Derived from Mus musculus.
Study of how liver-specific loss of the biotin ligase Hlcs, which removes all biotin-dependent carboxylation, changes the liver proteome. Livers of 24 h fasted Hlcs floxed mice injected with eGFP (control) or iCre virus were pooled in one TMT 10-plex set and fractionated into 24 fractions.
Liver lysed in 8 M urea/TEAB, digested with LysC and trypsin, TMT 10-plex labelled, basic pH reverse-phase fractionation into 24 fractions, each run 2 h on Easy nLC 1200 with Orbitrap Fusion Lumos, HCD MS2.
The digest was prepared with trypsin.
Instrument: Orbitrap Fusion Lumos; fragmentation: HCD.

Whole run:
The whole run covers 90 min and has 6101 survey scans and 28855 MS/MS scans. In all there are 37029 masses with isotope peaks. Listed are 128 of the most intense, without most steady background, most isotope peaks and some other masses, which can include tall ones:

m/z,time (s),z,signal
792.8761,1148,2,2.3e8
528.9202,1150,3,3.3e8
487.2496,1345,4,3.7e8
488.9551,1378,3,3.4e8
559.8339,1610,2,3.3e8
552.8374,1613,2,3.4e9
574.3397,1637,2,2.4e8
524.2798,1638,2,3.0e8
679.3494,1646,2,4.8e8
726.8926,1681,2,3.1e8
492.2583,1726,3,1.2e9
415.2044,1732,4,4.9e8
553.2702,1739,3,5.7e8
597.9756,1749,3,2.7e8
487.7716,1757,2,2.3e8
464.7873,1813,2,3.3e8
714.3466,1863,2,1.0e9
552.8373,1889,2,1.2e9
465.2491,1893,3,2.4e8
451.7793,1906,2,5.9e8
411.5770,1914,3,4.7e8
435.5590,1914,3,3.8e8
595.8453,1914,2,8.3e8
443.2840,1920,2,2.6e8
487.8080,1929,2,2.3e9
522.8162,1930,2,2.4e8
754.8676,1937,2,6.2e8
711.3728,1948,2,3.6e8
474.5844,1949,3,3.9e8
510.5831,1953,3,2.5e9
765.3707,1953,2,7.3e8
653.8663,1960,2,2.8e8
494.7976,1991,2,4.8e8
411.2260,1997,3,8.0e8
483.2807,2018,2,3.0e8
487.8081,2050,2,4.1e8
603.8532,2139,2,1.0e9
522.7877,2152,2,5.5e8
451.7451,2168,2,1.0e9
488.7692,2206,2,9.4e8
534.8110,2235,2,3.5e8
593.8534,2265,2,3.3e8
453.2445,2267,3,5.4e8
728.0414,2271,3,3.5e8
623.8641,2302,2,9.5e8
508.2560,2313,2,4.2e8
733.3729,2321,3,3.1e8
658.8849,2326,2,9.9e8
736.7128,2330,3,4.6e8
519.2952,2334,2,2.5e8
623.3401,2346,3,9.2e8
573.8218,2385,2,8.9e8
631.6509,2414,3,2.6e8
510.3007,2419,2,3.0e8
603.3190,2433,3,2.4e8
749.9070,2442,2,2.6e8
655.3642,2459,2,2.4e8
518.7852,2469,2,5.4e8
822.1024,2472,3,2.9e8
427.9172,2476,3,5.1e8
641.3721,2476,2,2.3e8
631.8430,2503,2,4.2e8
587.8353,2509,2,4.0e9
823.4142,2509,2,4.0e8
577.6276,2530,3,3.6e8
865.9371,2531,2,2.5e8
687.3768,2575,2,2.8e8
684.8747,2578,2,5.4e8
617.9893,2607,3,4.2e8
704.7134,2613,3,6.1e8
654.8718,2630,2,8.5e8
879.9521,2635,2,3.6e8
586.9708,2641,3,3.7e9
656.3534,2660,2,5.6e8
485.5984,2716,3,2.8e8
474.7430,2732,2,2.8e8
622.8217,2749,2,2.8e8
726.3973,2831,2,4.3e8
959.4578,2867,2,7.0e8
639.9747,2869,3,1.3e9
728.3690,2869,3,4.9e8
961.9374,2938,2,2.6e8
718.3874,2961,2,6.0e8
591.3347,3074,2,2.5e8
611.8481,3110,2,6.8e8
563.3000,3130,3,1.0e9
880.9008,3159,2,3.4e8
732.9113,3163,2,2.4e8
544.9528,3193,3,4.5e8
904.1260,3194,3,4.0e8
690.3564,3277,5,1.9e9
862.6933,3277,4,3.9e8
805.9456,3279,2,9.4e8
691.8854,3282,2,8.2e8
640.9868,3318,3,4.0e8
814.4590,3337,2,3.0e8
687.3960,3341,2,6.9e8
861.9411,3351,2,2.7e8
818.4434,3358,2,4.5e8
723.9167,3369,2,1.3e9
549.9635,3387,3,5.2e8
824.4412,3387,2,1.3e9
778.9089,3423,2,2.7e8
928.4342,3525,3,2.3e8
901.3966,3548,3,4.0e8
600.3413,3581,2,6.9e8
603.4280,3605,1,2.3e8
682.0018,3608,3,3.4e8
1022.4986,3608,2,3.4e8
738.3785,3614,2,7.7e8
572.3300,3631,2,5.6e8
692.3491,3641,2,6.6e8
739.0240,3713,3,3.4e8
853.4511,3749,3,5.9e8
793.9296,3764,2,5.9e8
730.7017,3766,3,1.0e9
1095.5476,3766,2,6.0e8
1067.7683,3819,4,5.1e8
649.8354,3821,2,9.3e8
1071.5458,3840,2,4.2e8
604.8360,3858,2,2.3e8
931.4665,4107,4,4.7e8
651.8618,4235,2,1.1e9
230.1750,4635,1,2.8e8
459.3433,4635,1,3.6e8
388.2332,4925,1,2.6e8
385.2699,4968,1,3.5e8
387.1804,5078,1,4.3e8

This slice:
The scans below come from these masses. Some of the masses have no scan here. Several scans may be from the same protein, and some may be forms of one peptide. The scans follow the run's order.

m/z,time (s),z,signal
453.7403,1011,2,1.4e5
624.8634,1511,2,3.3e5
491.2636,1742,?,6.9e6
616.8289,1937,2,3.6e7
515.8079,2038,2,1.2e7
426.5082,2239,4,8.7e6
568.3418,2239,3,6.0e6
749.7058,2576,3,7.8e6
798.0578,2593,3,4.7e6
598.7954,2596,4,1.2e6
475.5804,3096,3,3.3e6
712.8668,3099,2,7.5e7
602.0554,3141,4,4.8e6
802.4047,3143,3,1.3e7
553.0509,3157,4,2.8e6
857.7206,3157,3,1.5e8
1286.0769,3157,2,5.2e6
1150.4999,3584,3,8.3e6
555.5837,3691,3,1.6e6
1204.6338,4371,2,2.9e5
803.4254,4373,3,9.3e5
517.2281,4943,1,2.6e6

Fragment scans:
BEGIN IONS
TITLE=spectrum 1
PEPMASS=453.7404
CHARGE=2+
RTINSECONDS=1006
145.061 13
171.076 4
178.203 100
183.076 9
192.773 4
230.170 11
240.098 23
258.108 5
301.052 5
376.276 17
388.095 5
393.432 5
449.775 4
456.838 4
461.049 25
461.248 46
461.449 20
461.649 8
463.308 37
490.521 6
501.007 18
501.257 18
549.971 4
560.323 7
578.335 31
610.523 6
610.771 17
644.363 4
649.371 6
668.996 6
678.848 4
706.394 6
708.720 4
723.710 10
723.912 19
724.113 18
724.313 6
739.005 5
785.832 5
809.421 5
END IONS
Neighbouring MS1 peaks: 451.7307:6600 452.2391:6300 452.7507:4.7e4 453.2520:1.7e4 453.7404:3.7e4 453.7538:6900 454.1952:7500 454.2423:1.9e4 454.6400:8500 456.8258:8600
Best match: [+42.0106]-ASGADSK[+229.1629], very likely, 90%
Matched peaks: y2 463.308, y3 578.335, b3-H2O 240.098, y1 376.276, tag ion 230.170, b2-H2O 183.076, y3-H2O 560.323, y5 706.394, y4 649.371, b3 258.108

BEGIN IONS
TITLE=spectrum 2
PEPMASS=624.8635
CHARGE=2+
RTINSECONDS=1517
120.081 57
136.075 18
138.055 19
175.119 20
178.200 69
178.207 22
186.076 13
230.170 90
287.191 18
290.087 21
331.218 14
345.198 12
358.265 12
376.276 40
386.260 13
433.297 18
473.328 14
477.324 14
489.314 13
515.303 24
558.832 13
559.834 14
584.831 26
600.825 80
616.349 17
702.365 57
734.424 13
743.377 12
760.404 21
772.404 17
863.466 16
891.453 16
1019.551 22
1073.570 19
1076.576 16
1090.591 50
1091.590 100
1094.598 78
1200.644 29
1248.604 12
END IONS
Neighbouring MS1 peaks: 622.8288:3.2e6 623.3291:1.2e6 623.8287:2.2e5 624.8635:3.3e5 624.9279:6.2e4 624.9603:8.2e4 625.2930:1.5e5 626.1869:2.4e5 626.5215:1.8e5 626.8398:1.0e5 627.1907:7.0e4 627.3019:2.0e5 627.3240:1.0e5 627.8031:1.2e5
Best match: [+229.1629]-GVEEQTK[+229.1629], near certain, 98%
Matched peaks: tag ion 230.170, y1 376.276, b3 515.303, b1 287.191, prec-NH3++ 616.349, b5 772.404, y5 863.466, y2 477.324, y4 734.424, b2 386.260, a2 358.265

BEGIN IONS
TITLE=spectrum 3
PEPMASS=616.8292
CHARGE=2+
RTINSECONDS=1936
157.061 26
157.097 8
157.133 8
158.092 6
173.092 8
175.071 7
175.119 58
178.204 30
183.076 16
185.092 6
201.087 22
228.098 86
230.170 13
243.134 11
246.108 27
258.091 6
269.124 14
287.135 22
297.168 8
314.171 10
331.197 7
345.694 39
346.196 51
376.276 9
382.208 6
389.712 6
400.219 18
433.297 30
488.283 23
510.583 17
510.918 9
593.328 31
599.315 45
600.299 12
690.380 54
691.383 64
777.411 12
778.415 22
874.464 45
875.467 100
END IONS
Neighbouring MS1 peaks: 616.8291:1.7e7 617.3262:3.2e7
Best match: SSAIPSPC[+57.0215]GK[+229.1629], near certain, 99%
Matched peaks: b3-H2O 228.098, y4 690.380, y6 874.464, y3 593.328, y2 433.297, b3 246.108, b2-H2O 157.061, tag ion 230.170, y5 777.411, y1 376.276, b2 175.071

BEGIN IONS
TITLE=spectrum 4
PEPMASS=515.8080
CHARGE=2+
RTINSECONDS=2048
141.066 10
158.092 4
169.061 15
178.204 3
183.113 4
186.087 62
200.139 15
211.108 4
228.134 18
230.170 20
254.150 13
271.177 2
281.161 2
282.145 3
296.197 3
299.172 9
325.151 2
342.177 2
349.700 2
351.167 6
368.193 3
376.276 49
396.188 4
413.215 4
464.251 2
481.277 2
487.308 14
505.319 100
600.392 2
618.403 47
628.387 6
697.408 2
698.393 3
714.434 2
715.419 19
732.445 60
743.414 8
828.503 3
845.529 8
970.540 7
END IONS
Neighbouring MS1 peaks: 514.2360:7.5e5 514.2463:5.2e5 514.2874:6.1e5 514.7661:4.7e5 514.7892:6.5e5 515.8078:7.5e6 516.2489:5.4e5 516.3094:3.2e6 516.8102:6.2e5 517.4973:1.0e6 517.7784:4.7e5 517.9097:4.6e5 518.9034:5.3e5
Best match: ANINIEK[+229.1629], near certain, 99%
Matched peaks: y2 505.319, b2 186.087, y4 732.445, y1 376.276, y3 618.403, tag ion 230.170, y4-NH3 715.419, NI internal 228.134, NI-CO internal 200.139, b2-NH3 169.061, y2-H2O 487.308, b3 299.172, y5 845.529, b4-NH3 396.188, b4 413.215, a2 158.092, b3-NH3 282.145, y5-NH3 828.503, y4-H2O 714.434, y3-H2O 600.392, a3 271.177, NIN internal 342.177, b3-H2O 281.161

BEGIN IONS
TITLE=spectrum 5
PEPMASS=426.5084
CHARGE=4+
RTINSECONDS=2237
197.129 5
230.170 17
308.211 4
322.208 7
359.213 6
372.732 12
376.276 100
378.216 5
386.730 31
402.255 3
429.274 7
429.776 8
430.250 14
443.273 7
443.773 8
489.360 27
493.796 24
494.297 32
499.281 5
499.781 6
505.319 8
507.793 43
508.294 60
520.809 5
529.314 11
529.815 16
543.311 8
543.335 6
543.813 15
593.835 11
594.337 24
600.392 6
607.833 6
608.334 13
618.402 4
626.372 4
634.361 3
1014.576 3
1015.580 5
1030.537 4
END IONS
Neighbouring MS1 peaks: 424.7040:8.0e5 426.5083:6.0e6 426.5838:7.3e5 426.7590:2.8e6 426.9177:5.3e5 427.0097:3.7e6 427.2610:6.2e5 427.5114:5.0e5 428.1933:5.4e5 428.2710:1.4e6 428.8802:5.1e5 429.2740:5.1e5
Best match: RK[+229.1629]EEIEAEIK[+229.1629], near certain, 99%
Matched peaks: y1 376.276, b6++ 507.793, b4++ 386.730, y2 489.360, tag ion 230.170, b7++ 543.311, b3++ 322.208, b5++ 443.273, y3-H2O 600.392, b8++ 607.833, b4-NH3++ 378.216, b6-NH3++ 499.281, y3 618.402, b6 1014.576

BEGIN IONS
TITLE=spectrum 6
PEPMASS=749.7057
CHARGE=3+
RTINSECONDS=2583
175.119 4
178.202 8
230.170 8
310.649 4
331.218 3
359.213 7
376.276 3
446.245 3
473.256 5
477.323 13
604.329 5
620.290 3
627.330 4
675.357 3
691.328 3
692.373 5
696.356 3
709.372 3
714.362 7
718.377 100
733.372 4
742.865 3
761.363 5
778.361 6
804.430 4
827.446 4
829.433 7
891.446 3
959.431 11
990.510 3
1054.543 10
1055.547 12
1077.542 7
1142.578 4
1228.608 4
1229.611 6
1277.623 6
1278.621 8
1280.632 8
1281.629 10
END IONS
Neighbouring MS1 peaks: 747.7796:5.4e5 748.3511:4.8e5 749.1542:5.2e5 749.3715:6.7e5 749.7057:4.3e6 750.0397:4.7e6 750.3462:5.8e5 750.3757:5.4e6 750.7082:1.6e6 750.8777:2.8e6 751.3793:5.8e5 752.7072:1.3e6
Best match: [+229.1629]-ENM[+15.9949]ASLQSSPQHQELFR, near certain, 99%
Matched peaks: y8 isotope 1055.547, y8 1054.543, tag ion 230.170, y6 829.433, b5-CH4SO 714.362, b1 359.213, b5 778.361, b2 473.256, y5 692.373, b4-CH4SO 627.330, y1 175.119, y10 1228.608, b6-CH4SO 827.446, b3 620.290, a1 331.218, b6 891.446, b4 691.328

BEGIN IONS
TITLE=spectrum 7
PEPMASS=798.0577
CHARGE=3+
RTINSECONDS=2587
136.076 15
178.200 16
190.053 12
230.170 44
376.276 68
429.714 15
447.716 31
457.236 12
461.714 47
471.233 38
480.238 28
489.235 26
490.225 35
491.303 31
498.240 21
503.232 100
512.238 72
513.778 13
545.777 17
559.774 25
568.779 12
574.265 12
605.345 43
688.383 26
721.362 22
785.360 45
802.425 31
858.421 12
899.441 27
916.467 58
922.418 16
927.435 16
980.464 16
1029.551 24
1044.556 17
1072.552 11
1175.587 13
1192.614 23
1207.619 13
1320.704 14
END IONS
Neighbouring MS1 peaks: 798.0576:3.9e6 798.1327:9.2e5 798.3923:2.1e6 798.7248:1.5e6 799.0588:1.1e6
Best match: [+42.0106]-M[+15.9949]DIRPNHTIYINNM[+15.9949]NDK[+229.1629], near certain, 99%
Matched peaks: b8-H2O++ 503.232, b8++ 512.238, y1 376.276, y6-CH4SO 916.467, b7++ 461.714, b6 785.360, tag ion 230.170, y3 605.345, y5-CH4SO 802.425, y2 491.303, y4-CH4SO 688.383, b9-H2O++ 559.774, y7-CH4SO 1029.551, y8-CH4SO 1192.614, b6-CH4SO 721.362, b7 922.418, y6 980.464, Imm-Y 136.076, b9++ 568.779, b4 574.265, b7-CH4SO 858.421, b1 190.053, b9-CH4SO 1072.552

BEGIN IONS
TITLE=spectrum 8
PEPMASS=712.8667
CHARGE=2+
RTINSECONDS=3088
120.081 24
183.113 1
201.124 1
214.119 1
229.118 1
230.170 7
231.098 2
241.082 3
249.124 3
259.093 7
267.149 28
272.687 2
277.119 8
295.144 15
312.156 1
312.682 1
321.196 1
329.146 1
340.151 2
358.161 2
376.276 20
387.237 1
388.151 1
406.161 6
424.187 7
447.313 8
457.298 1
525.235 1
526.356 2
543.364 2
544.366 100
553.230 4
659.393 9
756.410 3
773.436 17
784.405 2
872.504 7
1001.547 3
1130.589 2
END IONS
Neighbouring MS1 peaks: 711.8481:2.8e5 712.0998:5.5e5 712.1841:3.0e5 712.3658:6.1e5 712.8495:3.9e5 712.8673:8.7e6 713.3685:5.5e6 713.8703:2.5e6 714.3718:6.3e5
Best match: FFEEVNDPAK[+229.1629], near certain, 99%
Matched peaks: y3 544.366, a2 267.149, Imm-F 120.081, y1 376.276, y5 773.436, b2 295.144, y4 659.393, y2 447.313, FE internal 277.119, EE internal 259.093, tag ion 230.170, b3 424.187, y6 872.504, FEE internal 406.161, b4 553.230, EE-H2O internal 241.082, y7 1001.547, FE-CO internal 249.124, y5-NH3 756.410, y8 1130.589, y3-H2O 526.356, EEV internal 358.161, EE-CO internal 231.098, EEV-H2O internal 340.151, a4 525.235, VND internal 329.146, EV-CO internal 201.124, EV internal 229.118, VN internal 214.119, FEE-H2O internal 388.151

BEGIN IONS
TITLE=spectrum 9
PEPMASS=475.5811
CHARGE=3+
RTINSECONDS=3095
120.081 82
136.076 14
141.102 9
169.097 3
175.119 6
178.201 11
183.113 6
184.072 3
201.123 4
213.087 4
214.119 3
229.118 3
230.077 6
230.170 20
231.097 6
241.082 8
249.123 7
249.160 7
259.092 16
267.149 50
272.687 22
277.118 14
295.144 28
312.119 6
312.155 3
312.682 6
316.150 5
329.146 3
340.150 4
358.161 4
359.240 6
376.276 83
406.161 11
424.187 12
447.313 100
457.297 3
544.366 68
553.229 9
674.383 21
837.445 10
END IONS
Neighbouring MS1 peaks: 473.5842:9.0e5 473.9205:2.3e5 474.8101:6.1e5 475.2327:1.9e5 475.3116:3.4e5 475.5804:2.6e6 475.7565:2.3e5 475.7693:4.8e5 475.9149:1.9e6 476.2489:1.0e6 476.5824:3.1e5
Same neutral mass as scan 8, in a different charge state and at about the same time. The peaks in common include scan 8's b2, b3, b4, y1, y2 and y3.
Best match: FFEEVNDPAK[+229.1629], near certain, 99%
Matched peaks: y2 447.313, y1 376.276, Imm-F 120.081, y3 544.366, a2 267.149, b2 295.144, y3++ 272.687, tag ion 230.170, EE internal 259.092, FE internal 277.118, b3 424.187, FEE internal 406.161, PA-CO internal 141.102, b4 553.229, EE-H2O internal 241.082, FE-CO internal 249.123, EE-CO internal 231.097, ND internal 230.077, EV-CO internal 201.123, EEV-H2O internal 340.150, EEV internal 358.161, DP internal 213.087, PA internal 169.097, VN internal 214.119, VND internal 329.146, EV internal 229.118

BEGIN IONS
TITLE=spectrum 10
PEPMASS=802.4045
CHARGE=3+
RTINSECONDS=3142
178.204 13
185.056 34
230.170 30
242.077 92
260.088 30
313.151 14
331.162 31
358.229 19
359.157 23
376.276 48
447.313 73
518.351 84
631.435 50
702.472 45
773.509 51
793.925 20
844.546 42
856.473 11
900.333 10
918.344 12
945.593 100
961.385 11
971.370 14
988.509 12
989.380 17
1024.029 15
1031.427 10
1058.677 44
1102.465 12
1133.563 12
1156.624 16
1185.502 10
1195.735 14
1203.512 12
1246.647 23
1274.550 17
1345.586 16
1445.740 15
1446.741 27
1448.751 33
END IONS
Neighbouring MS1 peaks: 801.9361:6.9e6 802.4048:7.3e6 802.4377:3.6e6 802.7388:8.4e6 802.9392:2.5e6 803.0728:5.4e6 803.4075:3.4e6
Best match: DSGVASTEDSSSSHITAAALAAK[+229.1629], near certain, 99%
Matched peaks: y8 945.593, b3-H2O 242.077, y3 518.351, y2 447.313, y6 773.509, y4 631.435, y1 376.276, y5 702.472, y9 1058.677, y7 844.546, b2-H2O 185.056, a4 331.162, tag ion 230.170, b3 260.088, b4 359.157, y19++ 1024.029, y10 1195.735, y18++ 988.509

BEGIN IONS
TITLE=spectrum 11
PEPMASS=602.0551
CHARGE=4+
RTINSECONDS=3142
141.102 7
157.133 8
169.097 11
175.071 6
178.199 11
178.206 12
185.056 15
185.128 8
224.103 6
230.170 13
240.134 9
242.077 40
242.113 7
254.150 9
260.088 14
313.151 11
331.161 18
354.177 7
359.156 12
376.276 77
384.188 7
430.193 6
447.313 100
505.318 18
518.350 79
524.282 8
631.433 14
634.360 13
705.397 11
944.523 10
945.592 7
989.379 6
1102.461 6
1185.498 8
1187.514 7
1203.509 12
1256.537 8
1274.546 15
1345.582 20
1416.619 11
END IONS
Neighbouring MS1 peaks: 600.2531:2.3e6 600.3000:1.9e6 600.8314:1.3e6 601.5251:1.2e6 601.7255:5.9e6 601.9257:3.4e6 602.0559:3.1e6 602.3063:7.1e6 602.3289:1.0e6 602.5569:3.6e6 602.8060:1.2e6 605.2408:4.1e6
Same neutral mass as scan 10, at another charge and at about the same time. Recurring here: that scan's b3, b4, y1, y2, y3, y4 and y8.
Best match: DSGVASTEDSSSSHITAAALAAK[+229.1629], very likely, 90%
Matched peaks: y2 447.313, y3 518.350, y1 376.276, b3-H2O 242.077, a4 331.161, b2-H2O 185.056, b3 260.088, y4 631.433, tag ion 230.170, b4 359.156, AL-CO internal 157.133, AL internal 185.128, y8 945.592, a2 175.071, b5 430.193

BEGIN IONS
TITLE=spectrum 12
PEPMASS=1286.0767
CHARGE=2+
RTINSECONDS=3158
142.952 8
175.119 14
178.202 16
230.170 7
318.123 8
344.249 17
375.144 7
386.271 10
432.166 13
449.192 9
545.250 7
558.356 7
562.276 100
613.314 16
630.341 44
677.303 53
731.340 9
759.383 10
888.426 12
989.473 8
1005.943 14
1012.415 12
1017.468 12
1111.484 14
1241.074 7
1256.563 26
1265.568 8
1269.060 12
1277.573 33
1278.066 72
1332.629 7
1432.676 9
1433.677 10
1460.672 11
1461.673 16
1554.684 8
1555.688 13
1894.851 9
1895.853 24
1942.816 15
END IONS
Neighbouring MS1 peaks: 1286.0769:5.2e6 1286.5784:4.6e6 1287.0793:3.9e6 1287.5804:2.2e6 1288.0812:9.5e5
Best match: [+229.1629]-REDEEESLNEVGYDDIGGC[+57.0215]R, near certain, 99%
Matched peaks: y5 562.276, prec-NH3++ isotope 1278.066, y6 677.303, b3 630.341, prec-NH3++ 1277.573, b10 isotope 1461.673, b3-NH3 613.314, y1 175.119, y10 1111.484, y4-NH3 432.166, y14 isotope 1555.688, b6 1017.468, b5 888.426, y9 1012.415, b10 1460.672, a10 isotope 1433.677, b1 386.271, b4 759.383, y4 449.192, a10 1432.676, b14 1894.851, a6 989.473, y2-NH3 318.123, y14 1554.684, tag ion 230.170, y3-NH3 375.144, y5-NH3 545.250

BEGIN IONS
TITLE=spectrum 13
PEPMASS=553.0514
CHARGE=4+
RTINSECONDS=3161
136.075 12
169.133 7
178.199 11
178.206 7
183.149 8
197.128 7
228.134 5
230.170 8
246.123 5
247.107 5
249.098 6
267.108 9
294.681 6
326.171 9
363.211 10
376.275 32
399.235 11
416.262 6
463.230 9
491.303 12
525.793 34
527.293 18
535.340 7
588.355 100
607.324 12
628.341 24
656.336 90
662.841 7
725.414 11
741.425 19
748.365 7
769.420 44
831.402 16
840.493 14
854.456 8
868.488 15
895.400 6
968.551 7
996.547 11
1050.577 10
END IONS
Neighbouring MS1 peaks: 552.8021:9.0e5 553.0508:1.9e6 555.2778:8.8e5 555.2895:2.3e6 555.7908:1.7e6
Best match: RELQELVQYPVEHPDK[+229.1629], near certain, 99%
Matched peaks: y3 588.355, b5 656.336, b6 769.420, y7++ 525.793, y1 376.275, a5 628.341, a6 741.425, b4 527.293, b7 868.488, a7 840.493, Imm-Y 136.075, y8++ 607.324, y2 491.303, b8 996.547, b3 399.235, y4 725.414, y4++ 363.211, y7 1050.577, PVE internal 326.171, EH internal 267.108, PVEH internal 463.230, y5 854.456, tag ion 230.170, y9-NH3++ 662.841, PV internal 197.128, PV-CO internal 169.133, a8 968.551, y3++ 294.681, EH-H2O internal 249.098, VQ internal 228.134

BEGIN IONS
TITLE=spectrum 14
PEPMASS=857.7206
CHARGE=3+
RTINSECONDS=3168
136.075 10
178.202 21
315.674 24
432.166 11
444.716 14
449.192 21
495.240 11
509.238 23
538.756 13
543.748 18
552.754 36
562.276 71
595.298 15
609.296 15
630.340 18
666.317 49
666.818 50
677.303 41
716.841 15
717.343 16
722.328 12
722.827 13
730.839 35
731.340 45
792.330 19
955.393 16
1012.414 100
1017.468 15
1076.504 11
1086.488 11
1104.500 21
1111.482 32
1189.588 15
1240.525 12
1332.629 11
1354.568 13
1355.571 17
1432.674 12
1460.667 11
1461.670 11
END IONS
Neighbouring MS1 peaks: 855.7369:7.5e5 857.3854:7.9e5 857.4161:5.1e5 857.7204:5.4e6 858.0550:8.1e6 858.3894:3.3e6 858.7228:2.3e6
The same neutral mass as scan 12, at another charge and at about the same time. Shared peaks include scan 12's b3, b6, b10, y4, y5, y6, y9 and y10.
Best match: [+229.1629]-REDEEESLNEVGYDDIGGC[+57.0215]R, near certain, 99%
Matched peaks: y9 1012.414, y5 562.276, b9++ isotope 666.818, b9++ 666.317, b10++ isotope 731.340, y6 677.303, b7++ 552.754, b10++ 730.839, y10 1111.482, b3++ 315.674, b6++ 509.238, y4 449.192, b7 1104.500, y7 792.330, b3 630.340, b7-H2O++ 543.748, y12 isotope 1355.571, y8 955.393, b6 1017.468, b8++ 609.296, b5++ 444.716, y12 1354.568, b10-NH3++ isotope 722.827, a10 1432.674, y11 1240.525, b10-NH3++ 722.328, b10 isotope 1461.670, y4-NH3 432.166, b7-H2O 1086.488, b10 1460.667, a7 1076.504, Imm-Y 136.075

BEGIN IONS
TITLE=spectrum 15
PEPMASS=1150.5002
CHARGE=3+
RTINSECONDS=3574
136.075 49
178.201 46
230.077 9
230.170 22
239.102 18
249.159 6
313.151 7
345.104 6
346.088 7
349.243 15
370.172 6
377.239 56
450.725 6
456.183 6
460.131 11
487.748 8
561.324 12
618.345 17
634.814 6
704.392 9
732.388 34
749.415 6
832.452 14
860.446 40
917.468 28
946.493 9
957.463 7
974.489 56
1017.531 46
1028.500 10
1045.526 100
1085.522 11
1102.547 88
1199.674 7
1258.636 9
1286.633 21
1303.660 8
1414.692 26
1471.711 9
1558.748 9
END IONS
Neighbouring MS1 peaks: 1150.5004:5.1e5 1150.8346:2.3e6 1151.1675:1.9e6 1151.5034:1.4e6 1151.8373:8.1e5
Best match: [+229.1629]-FPSGNQGGAGPSQGSGGGTGGSVYTEDNDDDLYG, very likely, 90%
Matched peaks: b9 1045.526, b10 1102.547, b8 974.489, b1 377.239, Imm-Y 136.075, a9 1017.531, b6 860.446, b5 732.388, b7 917.468, b13 1414.692, tag ion 230.170, b12 1286.633, y2 239.102, b4 618.345, a1 349.243, a6 832.452, b3 561.324, DNDD internal 460.131, b10-NH3 1085.522, b9-NH3 1028.500, a8 946.493, a12 1258.636, DN internal 230.077, b15 1558.748, b14 1471.711, a5 704.392, DDD internal 346.088, b8-NH3 957.463, PSQ internal 313.151, GPSQ internal 370.172, DND internal 345.104

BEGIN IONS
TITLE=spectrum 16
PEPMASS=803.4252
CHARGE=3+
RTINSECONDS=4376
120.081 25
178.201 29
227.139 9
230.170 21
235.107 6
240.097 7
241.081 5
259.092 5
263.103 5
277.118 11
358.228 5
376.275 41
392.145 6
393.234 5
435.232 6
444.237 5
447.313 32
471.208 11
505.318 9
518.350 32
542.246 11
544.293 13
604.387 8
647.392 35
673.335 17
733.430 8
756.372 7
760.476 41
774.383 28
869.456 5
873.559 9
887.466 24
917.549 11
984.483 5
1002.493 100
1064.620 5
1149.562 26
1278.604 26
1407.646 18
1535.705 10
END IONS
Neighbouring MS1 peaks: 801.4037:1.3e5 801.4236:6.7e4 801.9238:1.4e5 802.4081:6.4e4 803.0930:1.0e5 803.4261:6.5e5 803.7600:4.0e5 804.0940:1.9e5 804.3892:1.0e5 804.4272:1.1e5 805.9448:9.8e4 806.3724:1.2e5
Best match: [+229.1629]-QADETLDFEEQILEAAK[+229.1629], near certain, 99%
Matched peaks: b7 1002.493, y1 376.275, y5 760.476, y4 647.392, y2 447.313, y3 518.350, b5 774.383, b9 1278.604, b8 1149.562, Imm-F 120.081, b6 887.466, tag ion 230.170, b10 1407.646, b4 673.335, b3 544.293, FE internal 277.118, b11 1535.705, y6 873.559, b5-H2O 756.372, DFE internal 392.145, DF-CO internal 235.107, DF internal 263.103, b6-H2O 869.456, b1 358.228, EE-H2O internal 241.081, b7-H2O 984.483, EE internal 259.092

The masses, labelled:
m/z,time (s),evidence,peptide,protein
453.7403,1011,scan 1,[+42.0106]-ASGADSK[+229.1629],Vcp
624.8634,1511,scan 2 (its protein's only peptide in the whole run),[+229.1629]-GVEEQTK[+229.1629],Wwp2 (rests on one peptide)
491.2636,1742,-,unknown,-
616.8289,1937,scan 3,SSAIPSPC[+57.0215]GK[+229.1629],Acadvl
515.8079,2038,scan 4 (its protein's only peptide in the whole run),ANINIEK[+229.1629],Rab10 (rests on one peptide)
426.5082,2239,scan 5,RK[+229.1629]EEIEAEIK[+229.1629],Psmd9
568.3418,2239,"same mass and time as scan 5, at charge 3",RK[+229.1629]EEIEAEIK[+229.1629],Psmd9
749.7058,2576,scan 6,[+229.1629]-ENM[+15.9949]ASLQSSPQHQELFR,Acadvl
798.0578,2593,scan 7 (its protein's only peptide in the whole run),[+42.0106]-M[+15.9949]DIRPNHTIYINNM[+15.9949]NDK[+229.1629],Snrpb2 (rests on one peptide)
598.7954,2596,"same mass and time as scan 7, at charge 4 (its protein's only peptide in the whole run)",[+42.0106]-M[+15.9949]DIRPNHTIYINNM[+15.9949]NDK[+229.1629],Snrpb2 (rests on one peptide)
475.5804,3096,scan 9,FFEEVNDPAK[+229.1629],Acadvl
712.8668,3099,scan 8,FFEEVNDPAK[+229.1629],Acadvl
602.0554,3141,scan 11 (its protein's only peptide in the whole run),DSGVASTEDSSSSHITAAALAAK[+229.1629],Gphn (rests on one peptide)
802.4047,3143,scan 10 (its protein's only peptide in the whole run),DSGVASTEDSSSSHITAAALAAK[+229.1629],Gphn (rests on one peptide)
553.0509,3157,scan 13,RELQELVQYPVEHPDK[+229.1629],Vcp
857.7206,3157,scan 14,[+229.1629]-REDEEESLNEVGYDDIGGC[+57.0215]R,Vcp
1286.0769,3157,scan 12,[+229.1629]-REDEEESLNEVGYDDIGGC[+57.0215]R,Vcp
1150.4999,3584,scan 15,[+229.1629]-FPSGNQGGAGPSQGSGGGTGGSVYTEDNDDDLYG,Vcp
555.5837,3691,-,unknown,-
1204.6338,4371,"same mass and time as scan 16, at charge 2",[+229.1629]-QADETLDFEEQILEAAK[+229.1629],Tln2
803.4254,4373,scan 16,[+229.1629]-QADETLDFEEQILEAAK[+229.1629],Tln2
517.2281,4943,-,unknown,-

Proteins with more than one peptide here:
- Scans 1, 12, 13, 14 and 15: 4 peptides of Transitional endoplasmic reticulum ATPase (Vcp, Q01853). These scans cover residues 2-8, 191-210, 487-502 and 773-806 of its 806 residues.
- Scans 3, 6, 8 and 9: 3 peptides of Very long-chain specific acyl-CoA dehydrogenase, mitochondrial (Acadvl, P50544). These scans cover residues 113-122, 231-240 and 617-633 of its 656 residues.